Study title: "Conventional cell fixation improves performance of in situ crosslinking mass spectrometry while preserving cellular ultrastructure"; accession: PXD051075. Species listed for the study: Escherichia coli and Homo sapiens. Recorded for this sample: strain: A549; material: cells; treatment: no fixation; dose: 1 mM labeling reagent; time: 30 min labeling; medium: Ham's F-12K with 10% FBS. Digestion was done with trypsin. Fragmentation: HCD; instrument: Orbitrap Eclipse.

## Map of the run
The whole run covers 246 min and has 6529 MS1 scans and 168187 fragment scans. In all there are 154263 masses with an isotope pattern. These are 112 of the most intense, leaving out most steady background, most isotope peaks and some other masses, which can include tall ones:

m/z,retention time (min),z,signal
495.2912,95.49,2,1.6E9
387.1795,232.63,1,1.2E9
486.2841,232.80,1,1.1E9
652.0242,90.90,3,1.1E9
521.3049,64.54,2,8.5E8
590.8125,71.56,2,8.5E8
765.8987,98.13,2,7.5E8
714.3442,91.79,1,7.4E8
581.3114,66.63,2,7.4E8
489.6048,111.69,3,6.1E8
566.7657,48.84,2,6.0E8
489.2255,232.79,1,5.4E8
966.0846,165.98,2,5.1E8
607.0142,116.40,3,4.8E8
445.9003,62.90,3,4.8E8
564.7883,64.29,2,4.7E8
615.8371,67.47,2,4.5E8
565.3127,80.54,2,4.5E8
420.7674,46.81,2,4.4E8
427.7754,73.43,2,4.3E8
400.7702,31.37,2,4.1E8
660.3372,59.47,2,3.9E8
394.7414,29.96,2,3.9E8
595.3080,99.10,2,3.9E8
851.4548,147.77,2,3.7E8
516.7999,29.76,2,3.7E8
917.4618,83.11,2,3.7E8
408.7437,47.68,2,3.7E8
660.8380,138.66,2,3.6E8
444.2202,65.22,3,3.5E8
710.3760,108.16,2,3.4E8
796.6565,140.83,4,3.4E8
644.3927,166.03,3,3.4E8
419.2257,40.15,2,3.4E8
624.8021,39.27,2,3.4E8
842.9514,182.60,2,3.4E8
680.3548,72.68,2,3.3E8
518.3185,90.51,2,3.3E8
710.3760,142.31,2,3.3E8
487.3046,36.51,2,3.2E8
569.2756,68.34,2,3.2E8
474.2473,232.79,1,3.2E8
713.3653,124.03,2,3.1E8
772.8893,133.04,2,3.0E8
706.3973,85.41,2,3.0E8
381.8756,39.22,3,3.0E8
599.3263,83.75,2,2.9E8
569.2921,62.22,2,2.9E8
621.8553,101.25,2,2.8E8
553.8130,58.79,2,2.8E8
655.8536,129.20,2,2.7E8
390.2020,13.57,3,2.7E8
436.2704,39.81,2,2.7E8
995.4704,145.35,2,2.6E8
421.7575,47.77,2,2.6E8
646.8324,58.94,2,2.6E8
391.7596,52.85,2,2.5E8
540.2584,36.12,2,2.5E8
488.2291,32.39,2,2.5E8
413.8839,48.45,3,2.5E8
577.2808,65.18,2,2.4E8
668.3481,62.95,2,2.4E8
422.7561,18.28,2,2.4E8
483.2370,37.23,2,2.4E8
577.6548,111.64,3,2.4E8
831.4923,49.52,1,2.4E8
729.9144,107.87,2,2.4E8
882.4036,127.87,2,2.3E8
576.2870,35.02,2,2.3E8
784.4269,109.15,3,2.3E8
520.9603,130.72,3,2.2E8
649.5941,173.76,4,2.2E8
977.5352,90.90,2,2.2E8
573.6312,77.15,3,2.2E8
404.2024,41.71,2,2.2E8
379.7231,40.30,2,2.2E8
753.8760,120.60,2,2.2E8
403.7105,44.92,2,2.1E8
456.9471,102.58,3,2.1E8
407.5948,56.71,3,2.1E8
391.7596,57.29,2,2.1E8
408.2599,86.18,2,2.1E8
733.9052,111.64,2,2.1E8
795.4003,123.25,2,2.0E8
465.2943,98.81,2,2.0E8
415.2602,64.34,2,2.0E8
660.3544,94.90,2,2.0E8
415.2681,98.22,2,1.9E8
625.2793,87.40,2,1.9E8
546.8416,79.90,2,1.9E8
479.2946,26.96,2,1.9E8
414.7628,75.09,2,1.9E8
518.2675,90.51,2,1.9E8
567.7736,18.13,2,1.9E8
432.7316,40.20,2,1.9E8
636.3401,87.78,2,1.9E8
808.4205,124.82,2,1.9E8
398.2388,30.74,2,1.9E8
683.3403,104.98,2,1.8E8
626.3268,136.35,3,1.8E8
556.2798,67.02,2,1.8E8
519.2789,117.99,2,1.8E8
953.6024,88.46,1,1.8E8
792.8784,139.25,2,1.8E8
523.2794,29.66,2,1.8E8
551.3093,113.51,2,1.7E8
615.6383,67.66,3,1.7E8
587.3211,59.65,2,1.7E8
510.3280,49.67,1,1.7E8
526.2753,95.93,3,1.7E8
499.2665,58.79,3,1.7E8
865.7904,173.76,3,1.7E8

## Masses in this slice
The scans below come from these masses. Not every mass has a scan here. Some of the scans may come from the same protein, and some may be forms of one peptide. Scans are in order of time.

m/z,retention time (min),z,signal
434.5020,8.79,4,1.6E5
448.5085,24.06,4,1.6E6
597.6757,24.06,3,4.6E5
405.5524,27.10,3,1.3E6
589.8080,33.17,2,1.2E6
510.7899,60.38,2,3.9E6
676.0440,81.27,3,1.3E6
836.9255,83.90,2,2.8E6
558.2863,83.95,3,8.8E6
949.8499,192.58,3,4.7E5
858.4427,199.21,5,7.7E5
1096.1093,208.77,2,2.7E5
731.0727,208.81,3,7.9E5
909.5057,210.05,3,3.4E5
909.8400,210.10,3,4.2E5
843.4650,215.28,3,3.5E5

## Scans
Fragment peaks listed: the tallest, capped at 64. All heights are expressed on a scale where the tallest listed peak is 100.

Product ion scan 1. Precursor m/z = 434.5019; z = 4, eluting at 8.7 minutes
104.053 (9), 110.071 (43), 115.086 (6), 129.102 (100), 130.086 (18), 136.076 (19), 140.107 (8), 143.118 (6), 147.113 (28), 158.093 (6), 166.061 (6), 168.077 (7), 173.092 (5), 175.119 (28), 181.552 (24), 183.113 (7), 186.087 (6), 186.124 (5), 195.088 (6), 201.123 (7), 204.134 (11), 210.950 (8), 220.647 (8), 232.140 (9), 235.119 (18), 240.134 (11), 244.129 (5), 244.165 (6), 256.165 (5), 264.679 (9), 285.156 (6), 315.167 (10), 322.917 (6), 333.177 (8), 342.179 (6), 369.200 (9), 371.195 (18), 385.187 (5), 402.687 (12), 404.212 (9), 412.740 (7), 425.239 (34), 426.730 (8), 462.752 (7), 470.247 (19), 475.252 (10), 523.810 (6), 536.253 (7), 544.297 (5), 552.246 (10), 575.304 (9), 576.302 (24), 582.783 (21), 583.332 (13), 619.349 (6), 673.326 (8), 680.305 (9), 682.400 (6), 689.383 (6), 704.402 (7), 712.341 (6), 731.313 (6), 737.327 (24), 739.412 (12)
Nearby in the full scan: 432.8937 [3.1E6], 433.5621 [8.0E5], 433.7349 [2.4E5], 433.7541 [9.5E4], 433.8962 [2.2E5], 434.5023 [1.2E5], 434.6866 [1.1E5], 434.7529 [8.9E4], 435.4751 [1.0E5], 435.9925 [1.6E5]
Possible sequences: {"KKEVAGAKPHITAAEGK": "99%"}
Ion assignments:
110.071 Imm-H
129.102 b2^2+
130.086 y1-NH3
147.113 y1
186.124 y2-H2O
204.134 y2
244.129 int(TAA)
315.167 y3-H2O
333.177 y3
404.212 y4
475.252 y5
523.810 b10^2+
576.302 y6
689.383 y7
Probably co-isolated: QGVLTHGR/2 at m/z 434.24, with y1 175.119, b2 186.087, y2 232.140, b3 285.156, y3 369.200, y4 470.247, y5 583.332, y6 682.400

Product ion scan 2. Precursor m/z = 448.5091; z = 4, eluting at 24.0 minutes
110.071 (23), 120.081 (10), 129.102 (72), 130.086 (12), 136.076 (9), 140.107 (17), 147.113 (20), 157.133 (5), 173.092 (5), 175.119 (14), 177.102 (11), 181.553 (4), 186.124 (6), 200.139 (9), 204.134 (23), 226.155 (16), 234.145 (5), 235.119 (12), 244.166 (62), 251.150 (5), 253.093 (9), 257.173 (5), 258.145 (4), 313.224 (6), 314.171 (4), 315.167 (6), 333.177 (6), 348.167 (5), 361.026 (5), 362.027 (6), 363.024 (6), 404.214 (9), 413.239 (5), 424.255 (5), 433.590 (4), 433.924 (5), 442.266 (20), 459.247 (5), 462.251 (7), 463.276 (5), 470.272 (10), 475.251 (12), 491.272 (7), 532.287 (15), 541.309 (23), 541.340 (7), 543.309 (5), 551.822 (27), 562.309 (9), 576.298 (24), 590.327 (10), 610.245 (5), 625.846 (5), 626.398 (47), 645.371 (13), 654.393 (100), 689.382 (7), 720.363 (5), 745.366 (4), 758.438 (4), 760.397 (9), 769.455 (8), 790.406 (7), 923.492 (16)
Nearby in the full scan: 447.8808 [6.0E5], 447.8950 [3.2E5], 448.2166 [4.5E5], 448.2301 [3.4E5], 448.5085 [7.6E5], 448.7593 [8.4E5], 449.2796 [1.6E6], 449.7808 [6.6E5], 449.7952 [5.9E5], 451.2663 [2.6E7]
Compared with scan 1, this peptide measures about 56.03 Da heavier. Recurring here: that scan's y1, y2, y3, y4, y5, y6 and y7. Moved by the same mass, divided by the ion's charge: scan 1's b10^2+ to 551.822.
Possible sequences: {"K[+56.0262]KEVAGAKPHITAAEGK": "75%", "KK[+56.0262]EVAGAKPHITAAEGK": "15%"}
Ion assignments for the leading candidate:
110.071 Imm-H
129.102 y1-H2O
130.086 y1-NH3
147.113 y1
157.133 a1
186.124 y2-H2O
204.134 y2
313.224 b2
315.167 y3-H2O
333.177 y3
404.214 y4
424.255 b3-H2O
442.266 b3
462.251 y9^2+
463.276 b13^3+
475.251 y5
541.340 b4
543.309 b10-NH3^2+
551.822 b10^2+
576.298 y6
590.327 y12^2+
625.846 y13^2+
689.382 y7
923.492 y9

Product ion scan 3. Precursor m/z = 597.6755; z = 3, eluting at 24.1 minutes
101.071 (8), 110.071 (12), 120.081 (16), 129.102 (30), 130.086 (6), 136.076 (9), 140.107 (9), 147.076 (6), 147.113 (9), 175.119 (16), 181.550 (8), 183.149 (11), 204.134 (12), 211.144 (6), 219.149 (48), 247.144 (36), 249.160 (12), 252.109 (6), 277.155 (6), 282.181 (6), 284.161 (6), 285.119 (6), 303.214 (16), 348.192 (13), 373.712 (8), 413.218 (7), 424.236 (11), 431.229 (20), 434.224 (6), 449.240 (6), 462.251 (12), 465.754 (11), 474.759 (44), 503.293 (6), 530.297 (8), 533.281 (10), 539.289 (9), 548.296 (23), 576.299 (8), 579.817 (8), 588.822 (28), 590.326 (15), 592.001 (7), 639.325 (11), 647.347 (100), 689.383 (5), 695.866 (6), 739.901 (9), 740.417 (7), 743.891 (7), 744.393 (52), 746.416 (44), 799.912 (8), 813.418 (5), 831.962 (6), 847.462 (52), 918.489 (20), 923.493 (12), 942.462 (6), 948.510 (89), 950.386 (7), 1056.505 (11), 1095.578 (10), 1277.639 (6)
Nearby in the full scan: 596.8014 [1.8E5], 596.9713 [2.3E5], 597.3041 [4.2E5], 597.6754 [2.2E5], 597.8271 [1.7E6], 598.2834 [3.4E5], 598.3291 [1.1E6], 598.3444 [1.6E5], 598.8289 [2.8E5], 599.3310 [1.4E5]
Possible sequences: {"KK[+56.0262]EVAGAKPHITAAEGK": "20%", "K[+56.0262]KEVAGAKPHITAAEGK": "15%", "another sequence or form": "65%"}
Ion assignments for the leading candidate:
110.071 Imm-H
129.102 y1-H2O
130.086 y1-NH3
147.113 y1
204.134 y2
462.251 y9^2+
576.299 y6
590.326 y12^2+
592.001 precursor-NH3^3+
689.383 y7
739.901 y15^2+
831.962 y16^2+
923.493 y9

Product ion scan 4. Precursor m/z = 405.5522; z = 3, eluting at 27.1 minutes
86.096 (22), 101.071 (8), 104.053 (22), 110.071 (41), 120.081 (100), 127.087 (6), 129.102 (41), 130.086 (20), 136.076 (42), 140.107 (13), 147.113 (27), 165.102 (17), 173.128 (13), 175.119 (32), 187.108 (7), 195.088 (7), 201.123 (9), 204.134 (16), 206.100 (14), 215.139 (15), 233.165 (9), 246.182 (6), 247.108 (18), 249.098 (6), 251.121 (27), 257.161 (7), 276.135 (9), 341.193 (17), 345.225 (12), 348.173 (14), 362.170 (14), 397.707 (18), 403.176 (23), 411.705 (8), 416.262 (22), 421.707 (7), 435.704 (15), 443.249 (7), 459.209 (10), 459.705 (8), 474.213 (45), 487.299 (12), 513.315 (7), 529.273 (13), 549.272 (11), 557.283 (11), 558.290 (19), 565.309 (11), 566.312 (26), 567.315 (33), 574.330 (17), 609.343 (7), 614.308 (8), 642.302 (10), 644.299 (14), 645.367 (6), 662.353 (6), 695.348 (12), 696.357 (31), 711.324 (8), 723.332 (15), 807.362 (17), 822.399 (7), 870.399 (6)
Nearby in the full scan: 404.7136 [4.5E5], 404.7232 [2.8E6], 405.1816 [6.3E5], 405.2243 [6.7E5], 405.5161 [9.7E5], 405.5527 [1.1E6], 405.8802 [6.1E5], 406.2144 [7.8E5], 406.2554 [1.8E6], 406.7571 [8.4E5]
Possible sequences: {"VWRDQHFVK": "99%"}
Ion assignments:
101.071 Imm-Q
110.071 Imm-H
120.081 Imm-F
129.102 y1-H2O
130.086 y1-NH3
147.113 y1
246.182 y2
411.705 b6^2+
557.283 b4
558.290 y8^2+
822.399 b6

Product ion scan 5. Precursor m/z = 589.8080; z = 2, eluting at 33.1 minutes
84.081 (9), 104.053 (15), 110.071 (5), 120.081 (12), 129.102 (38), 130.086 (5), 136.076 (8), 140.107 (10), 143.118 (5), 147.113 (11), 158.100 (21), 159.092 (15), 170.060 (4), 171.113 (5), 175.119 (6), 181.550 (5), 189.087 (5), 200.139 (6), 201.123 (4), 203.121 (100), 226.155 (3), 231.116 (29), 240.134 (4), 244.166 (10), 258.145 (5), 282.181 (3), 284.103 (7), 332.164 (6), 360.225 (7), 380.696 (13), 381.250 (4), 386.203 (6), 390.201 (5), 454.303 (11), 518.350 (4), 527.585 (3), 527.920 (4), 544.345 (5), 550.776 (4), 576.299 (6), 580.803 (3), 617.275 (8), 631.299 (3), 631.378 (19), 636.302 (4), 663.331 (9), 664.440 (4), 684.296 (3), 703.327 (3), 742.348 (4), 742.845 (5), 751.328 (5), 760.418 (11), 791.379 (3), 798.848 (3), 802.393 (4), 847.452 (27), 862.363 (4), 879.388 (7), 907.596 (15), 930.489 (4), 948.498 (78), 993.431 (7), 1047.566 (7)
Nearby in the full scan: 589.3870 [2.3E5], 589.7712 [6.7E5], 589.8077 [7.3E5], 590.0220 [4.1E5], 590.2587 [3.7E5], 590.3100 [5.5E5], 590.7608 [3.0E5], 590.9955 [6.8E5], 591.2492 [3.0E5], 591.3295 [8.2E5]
Possible sequences: {"MVTSESK[+56.0262]NVK": "90%"}
Ion assignments:
84.081 Imm-K-NH3
104.053 Imm-M
129.102 y1-H2O
130.086 y1-NH3
147.113 y1
189.087 int(TS)
201.123 int(VT)
203.121 a2
231.116 b2
332.164 b3
360.225 y3
386.203 int(SK[+56.0262]N)
544.345 y4
580.803 precursor-H2O^2+
631.378 y5
760.418 y6
847.452 y7
930.489 y8-H2O
948.498 y8
1047.566 y9

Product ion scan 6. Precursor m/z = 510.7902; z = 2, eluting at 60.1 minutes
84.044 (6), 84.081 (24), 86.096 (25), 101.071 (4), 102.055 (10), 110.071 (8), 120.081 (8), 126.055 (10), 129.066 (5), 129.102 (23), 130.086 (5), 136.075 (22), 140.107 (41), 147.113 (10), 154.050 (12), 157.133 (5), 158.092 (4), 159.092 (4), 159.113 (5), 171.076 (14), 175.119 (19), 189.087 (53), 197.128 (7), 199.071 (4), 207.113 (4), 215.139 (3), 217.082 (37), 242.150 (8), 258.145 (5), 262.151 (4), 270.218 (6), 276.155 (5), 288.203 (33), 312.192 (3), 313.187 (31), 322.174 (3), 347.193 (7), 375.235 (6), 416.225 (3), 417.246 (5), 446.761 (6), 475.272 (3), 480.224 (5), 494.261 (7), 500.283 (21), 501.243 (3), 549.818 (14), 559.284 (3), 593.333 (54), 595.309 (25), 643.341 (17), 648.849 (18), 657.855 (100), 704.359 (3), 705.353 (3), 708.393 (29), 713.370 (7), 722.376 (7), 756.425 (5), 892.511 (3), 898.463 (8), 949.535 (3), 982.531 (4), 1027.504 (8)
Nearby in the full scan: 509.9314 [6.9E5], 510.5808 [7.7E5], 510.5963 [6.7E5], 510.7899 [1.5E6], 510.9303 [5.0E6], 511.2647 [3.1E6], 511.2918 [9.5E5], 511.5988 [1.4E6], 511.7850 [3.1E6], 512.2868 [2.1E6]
Possible sequences: {"AGK[+56.0262]ITFAEK": "90%"}
Ion assignments:
84.044 Imm-E-H2O
84.081 Imm-K-NH3
86.096 Imm-L/I
101.071 a2
102.055 Imm-E
120.081 Imm-F
129.066 b2
129.102 y1-H2O
130.086 y1-NH3
147.113 y1
258.145 y2-H2O
276.155 y2
313.187 b3
347.193 y3
446.761 y7^2+
475.272 y8^2+
494.261 y4
595.309 y5
708.393 y6
892.511 y7
949.535 y8

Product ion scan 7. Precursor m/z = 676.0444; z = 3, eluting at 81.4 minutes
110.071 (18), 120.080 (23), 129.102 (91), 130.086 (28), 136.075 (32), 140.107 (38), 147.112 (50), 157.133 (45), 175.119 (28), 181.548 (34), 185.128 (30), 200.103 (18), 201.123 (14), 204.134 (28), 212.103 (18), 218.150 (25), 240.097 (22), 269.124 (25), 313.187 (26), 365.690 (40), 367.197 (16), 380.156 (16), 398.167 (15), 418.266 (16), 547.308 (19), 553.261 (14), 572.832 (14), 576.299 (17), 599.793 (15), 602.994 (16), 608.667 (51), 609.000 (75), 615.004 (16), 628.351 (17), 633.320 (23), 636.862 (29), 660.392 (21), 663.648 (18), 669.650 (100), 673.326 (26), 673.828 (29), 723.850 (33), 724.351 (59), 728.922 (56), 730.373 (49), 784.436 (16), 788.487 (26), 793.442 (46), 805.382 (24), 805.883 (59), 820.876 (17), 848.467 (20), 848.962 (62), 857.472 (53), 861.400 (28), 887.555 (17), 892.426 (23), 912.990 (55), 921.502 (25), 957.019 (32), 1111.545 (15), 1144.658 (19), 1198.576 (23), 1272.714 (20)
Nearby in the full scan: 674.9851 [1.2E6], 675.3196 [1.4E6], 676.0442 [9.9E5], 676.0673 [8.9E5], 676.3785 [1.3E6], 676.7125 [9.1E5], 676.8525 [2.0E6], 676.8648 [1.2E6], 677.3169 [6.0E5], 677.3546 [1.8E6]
Possible sequences: {"LAQQEK[+56.0262]QEQVKIESLAK": "90%"}
Ion assignments:
129.102 y1-H2O
130.086 y1-NH3
147.112 y1
157.133 a2
185.128 b2
200.103 int(AQ)
201.123 y2-NH3
218.150 y2
313.187 b3
418.266 y4
547.308 y5
553.261 b5-NH3
572.832 y10^2+
628.351 y11-NH3^2+
636.862 y11^2+
660.392 y6
728.922 y12^2+
784.436 y13-H2O^2+
788.487 y7
793.442 y13^2+
848.467 y14-H2O^2+
848.962 y14-NH3^2+
857.472 y14^2+
887.555 y8
912.990 y15-NH3^2+
921.502 y15^2+
957.019 y16^2+
1144.658 y10
1272.714 y11

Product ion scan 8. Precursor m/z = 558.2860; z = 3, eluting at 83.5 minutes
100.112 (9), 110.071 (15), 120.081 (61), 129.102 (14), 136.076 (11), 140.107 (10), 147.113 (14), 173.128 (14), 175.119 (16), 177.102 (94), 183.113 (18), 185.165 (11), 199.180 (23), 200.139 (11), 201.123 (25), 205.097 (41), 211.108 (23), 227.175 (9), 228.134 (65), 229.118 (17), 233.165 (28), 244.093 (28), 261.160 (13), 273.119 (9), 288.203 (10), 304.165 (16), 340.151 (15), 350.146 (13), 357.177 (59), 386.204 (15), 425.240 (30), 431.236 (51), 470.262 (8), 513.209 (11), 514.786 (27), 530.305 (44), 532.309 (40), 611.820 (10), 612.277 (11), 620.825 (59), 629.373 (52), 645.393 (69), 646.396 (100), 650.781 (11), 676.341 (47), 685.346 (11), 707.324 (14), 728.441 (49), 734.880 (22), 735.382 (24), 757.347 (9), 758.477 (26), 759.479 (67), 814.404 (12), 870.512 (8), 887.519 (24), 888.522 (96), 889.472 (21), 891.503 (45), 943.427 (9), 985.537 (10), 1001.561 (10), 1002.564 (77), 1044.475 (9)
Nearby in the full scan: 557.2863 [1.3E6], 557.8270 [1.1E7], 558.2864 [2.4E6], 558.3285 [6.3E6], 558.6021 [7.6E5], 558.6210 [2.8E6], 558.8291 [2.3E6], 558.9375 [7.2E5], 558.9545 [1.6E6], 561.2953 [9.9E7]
Possible sequences: {"GFVEPDHYVVVGAQR": "99%"}
Ion assignments:
110.071 Imm-H
120.081 Imm-F
136.076 Imm-Y
175.119 y1
177.102 a2
205.097 b2
304.165 b3
350.146 int(PDH)
431.236 y4
513.209 int(PDHY)
514.786 y9^2+
530.305 y5
611.820 y11-H2O^2+
612.277 int(PDHYV)
620.825 y11^2+
629.373 y6
676.341 y12-H2O^2+
685.346 y12^2+
728.441 y7
734.880 y13^2+
735.382 y13^2+ isotope
891.503 y8
1044.475 b9
Probably co-isolated: INEILSNALK/2 at m/z 557.83, with y1 147.113, b2 228.134, b3 357.177, b4 470.262, y5 532.309, y6 645.393, y7 758.477, y8 887.519, y9 1001.561

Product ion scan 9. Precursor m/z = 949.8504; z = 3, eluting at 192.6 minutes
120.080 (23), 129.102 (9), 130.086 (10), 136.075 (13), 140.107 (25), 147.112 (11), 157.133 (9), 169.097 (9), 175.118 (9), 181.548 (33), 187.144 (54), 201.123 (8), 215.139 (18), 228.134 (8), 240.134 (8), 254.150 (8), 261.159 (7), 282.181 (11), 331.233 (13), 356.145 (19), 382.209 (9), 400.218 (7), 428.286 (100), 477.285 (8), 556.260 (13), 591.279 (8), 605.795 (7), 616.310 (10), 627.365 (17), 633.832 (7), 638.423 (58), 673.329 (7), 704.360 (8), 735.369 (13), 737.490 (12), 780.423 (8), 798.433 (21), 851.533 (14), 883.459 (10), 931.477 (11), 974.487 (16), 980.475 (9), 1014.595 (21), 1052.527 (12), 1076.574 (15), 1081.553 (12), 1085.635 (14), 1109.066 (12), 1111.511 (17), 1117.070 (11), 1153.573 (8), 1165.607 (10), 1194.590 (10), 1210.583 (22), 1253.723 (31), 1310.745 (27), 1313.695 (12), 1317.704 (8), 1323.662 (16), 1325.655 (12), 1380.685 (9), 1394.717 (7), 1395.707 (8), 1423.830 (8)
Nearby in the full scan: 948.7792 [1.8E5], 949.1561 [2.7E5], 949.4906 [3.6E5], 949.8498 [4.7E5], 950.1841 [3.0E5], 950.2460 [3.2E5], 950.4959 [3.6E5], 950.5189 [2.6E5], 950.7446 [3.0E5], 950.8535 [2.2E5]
Possible sequences: {"TIPYSDKLFEMVLGPAAYNVPLPK[+56.0262]K": "90%"}
Ion assignments:
120.080 Imm-F
129.102 y1-H2O
130.086 y1-NH3
136.075 Imm-Y
147.112 y1
169.097 int(PA)
187.144 a2
215.139 b2
240.134 int(PAA)
261.159 int(LF)
282.181 int(PK[+56.0262])
331.233 y2
428.286 y3
591.279 int(PYSDK)
616.310 int(PAAYNV)
627.365 y11^2+
638.423 y5
704.360 int(PYSDKL)
737.490 y6
851.533 y7
1014.595 y8
1085.635 y9
1253.723 y11
1310.745 y12
1423.830 y13

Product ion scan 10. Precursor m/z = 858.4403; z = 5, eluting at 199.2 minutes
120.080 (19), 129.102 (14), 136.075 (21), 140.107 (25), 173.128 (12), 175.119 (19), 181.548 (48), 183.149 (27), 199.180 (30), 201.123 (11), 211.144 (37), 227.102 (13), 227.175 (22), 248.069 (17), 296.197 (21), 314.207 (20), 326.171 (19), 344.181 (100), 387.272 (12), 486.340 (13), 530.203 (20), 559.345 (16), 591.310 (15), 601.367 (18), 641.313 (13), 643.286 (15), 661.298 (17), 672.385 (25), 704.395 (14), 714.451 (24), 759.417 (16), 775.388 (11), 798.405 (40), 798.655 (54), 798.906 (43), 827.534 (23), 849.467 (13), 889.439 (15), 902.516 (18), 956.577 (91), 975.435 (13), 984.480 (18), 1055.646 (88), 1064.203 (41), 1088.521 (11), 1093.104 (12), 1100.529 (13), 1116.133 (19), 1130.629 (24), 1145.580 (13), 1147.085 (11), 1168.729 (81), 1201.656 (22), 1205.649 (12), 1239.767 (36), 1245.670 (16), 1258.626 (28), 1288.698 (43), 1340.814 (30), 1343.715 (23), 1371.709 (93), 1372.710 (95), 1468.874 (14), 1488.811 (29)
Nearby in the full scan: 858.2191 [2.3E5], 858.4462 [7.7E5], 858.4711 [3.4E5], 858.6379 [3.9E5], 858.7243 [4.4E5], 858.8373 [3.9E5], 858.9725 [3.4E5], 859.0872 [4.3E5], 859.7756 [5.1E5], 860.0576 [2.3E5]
Possible sequences: {"ELDSITPEVLPGWK[+56.0262]GMSVSDLADKLSTDDLNSLIAHAHR picked at isotope +1": "25%", "ELDSITPEVLPGWKGMSVSDLADK[+56.0262]LSTDDLNSLIAHAHR picked at isotope +1": "15%", "another sequence or form": "60%"}
Ion assignments for the leading candidate:
175.119 y1
591.310 y5
641.313 b6-H2O
704.395 y6
775.388 y14^2+
889.439 y25^3+
984.480 b9
1064.203 y29^3+

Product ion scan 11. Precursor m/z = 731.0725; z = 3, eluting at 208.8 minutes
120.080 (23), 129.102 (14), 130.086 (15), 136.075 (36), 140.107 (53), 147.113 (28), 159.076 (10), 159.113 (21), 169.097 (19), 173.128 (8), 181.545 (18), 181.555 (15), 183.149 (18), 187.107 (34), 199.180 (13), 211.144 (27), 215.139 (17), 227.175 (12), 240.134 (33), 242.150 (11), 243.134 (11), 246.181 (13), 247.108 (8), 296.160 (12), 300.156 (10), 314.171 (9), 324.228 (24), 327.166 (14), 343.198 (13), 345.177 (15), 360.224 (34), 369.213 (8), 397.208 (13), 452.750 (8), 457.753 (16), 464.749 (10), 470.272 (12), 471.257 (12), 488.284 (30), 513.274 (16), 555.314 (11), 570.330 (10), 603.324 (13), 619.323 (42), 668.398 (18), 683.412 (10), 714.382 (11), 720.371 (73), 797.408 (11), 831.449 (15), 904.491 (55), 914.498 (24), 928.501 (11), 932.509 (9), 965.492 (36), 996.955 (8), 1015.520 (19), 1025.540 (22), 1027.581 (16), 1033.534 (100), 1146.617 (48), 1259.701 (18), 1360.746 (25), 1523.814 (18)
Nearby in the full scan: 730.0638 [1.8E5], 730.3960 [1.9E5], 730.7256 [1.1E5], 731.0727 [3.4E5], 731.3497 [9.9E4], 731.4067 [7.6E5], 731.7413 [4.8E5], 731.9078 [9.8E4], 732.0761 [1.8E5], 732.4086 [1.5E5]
Possible sequences: {"VSASPLLYTLIEK[+56.0262]TMQNVK": "90%"}
Ion assignments:
129.102 y1-H2O
130.086 y1-NH3
136.075 Imm-Y
147.113 y1
159.076 int(SA)
159.113 a2
169.097 b2-H2O
183.149 int(PL-CO)
187.107 b2
199.180 int(LL-CO)
211.144 int(PL)
215.139 int(TL)
227.175 int(LL)
240.134 b3-H2O
243.134 int(IE)
246.181 y2
296.160 int(EK[+56.0262]-H2O)
314.171 int(EK[+56.0262])
324.228 int(PLL)
327.166 b4-H2O
343.198 y3-NH3
345.177 b4
360.224 y3
369.213 int(ASPL)
452.750 y7^2+
470.272 y4-H2O
471.257 y4-NH3
488.284 y4
555.314 b6
619.323 y5
668.398 b7
720.371 y6
904.491 y7
914.498 b9-H2O
932.509 b9
1015.520 y8-H2O
1027.581 b10-H2O
1033.534 y8
1146.617 y9
1259.701 y10
1360.746 y11
1523.814 y12

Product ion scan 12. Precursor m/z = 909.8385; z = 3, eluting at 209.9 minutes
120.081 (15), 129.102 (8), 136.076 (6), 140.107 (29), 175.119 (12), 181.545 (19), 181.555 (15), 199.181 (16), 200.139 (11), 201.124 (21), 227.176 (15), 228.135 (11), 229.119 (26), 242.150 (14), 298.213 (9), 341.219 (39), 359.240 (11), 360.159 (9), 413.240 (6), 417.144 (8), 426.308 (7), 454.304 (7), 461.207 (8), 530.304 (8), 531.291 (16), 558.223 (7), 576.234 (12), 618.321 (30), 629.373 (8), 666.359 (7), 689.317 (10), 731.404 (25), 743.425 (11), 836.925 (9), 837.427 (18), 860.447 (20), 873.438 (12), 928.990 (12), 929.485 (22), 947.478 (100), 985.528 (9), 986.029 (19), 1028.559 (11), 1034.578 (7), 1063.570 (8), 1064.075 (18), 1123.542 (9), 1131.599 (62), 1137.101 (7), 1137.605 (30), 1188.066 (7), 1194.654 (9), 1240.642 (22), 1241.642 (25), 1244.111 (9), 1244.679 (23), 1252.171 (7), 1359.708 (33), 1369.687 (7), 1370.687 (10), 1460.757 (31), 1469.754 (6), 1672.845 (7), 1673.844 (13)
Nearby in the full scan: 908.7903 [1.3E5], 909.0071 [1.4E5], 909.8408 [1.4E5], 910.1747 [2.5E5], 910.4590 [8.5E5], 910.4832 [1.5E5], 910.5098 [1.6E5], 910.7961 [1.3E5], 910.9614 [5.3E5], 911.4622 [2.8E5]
Against scan 8, the neutral mass is about 1054.66 Da heavier. The peaks in common include that scan's y1, y5 and y6.
Possible sequences: {"ILNIFGVIK[+57.0215]GFVEPDHYVVVGAQR": "75%", "another sequence or form": "25%"}
Ion assignments:
120.081 Imm-F
136.076 Imm-Y
175.119 y1
199.181 a2
227.176 b2
228.135 int(VGA)
298.213 int(VVV)
341.219 b3
426.308 a4
454.304 b4
530.304 y5
629.373 y6
836.925 y15^2+
929.485 y16^2+
986.029 y17^2+
1028.559 y9
1064.075 y19^2+
1137.605 y20^2+
1240.642 y11
1241.642 y11 isotope
1369.687 y12
1370.687 y12 isotope
1672.845 y15
1673.844 y15 isotope

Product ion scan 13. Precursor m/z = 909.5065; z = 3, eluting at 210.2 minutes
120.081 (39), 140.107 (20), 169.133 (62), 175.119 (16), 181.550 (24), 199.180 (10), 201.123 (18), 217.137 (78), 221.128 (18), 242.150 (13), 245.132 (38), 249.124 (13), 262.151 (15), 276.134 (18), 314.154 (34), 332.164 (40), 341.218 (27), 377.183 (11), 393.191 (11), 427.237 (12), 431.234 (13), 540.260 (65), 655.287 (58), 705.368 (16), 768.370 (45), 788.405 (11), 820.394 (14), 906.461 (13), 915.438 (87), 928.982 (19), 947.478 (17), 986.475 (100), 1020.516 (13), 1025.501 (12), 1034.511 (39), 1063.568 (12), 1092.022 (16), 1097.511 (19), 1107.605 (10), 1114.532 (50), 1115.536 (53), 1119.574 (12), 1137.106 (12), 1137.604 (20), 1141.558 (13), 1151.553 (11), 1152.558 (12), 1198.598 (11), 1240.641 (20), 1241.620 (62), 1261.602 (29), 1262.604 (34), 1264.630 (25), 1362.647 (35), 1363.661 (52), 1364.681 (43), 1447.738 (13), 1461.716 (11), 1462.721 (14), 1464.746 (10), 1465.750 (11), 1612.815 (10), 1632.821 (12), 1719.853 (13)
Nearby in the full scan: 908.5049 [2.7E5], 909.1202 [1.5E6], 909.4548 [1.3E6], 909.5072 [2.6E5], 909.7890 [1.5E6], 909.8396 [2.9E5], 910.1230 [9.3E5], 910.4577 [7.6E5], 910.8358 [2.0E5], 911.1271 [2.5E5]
Possible sequences: {"ILNIFGVIK[+56.0262]GFVEPDHYVVVGAQR": "35%", "another sequence or form": "65%"}
Ion assignments:
120.081 Imm-F
175.119 y1
199.180 a2
341.218 b3
431.234 y4
928.982 y16^2+
1063.568 y19^2+
1137.106 y20^2+
1137.604 y20^2+ isotope
1240.641 y11

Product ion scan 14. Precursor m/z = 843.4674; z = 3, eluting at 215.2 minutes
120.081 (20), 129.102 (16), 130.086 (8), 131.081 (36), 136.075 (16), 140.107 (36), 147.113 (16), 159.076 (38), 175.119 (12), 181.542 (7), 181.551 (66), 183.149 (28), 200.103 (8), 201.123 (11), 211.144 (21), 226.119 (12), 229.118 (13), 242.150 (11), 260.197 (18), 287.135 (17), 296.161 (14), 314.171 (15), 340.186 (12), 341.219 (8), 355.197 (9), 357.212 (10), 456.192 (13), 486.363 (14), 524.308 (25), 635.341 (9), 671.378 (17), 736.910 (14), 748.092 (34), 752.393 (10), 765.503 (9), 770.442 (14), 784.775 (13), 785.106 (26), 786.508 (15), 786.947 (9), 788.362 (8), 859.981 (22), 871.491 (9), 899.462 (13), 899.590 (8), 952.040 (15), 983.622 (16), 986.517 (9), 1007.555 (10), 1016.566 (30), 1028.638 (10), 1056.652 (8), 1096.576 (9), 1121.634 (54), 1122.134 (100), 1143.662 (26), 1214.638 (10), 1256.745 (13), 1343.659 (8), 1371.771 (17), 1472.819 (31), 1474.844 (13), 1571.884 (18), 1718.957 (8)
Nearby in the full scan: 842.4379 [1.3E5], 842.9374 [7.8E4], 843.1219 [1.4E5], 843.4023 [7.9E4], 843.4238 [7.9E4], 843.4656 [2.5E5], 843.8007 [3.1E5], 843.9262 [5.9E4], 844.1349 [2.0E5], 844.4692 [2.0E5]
Possible sequences: {"SAQPIEK[+56.0262]FVTDIDELGKDLLLK": "90%"}
Ion assignments:
120.081 Imm-F
129.102 y1-H2O
130.086 y1-NH3
131.081 a2
147.113 y1
159.076 b2
260.197 y2
287.135 b3
340.186 int(PIE)
357.212 int(KDL)
486.363 y4
524.308 int(PIEK[+56.0262])
671.378 int(PIEK[+56.0262]F)
736.910 y13^2+
748.092 y19^3+
770.442 int(PIEK[+56.0262]FV)
786.508 y7
859.981 y15^2+
899.590 y8
952.040 y16^2+
1007.555 y17-H2O^2+
1016.566 y17^2+
1028.638 y9
1121.634 y19^2+
1122.134 y19^2+ isotope
1143.662 y10
1256.745 y11
1371.771 y12
1472.819 y13
1571.884 y14
1718.957 y15

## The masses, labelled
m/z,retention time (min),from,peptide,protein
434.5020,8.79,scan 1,KKEVAGAKPHITAAEGK,IMMT
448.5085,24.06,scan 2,K[+56.0262]KEVAGAKPHITAAEGK (site uncertain),IMMT
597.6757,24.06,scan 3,KK[+56.0262]EVAGAKPHITAAEGK (only a guess),"IMMT, if the peptide is right"
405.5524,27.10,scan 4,VWRDQHFVK,TFRC
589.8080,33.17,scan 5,MVTSESK[+56.0262]NVK,TFRC
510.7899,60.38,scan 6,AGK[+56.0262]ITFAEK,TFRC
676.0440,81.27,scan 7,LAQQEK[+56.0262]QEQVKIESLAK,IMMT
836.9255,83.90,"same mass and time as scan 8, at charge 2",GFVEPDHYVVVGAQR,TFRC
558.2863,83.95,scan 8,GFVEPDHYVVVGAQR,TFRC
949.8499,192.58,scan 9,TIPYSDKLFEMVLGPAAYNVPLPK[+56.0262]K,IMMT
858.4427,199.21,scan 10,ELDSITPEVLPGWK[+56.0262]GMSVSDLADKLSTDDLNSLIAHAHR picked at isotope +1 (only a guess),"IMMT, if the peptide is right"
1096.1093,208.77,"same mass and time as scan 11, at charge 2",VSASPLLYTLIEK[+56.0262]TMQNVK,TFRC
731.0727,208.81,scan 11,VSASPLLYTLIEK[+56.0262]TMQNVK,TFRC
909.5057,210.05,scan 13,ILNIFGVIK[+56.0262]GFVEPDHYVVVGAQR (only a guess),"TFRC, if the peptide is right"
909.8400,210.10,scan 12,ILNIFGVIK[+57.0215]GFVEPDHYVVVGAQR (uncertain),"TFRC, if the peptide is right"
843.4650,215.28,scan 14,SAQPIEK[+56.0262]FVTDIDELGKDLLLK,CDK6

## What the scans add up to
- Scans 1, 2, 7 and 9: 3 peptides of MICOS complex subunit MIC60 (IMMT, Q16891). These scans cover residues 78-102, 206-222 and 314-330 of its 758 residues. Scans 3 and 10 may belong here too.
- Scans 4, 5, 6, 8 and 11: 5 peptides of Transferrin receptor protein 1 (TFRC, P02786). These scans cover residues 181-189, 259-267, 365-374, 395-409 and 496-514 of its 760 residues. Scans 12 and 13 may belong here too.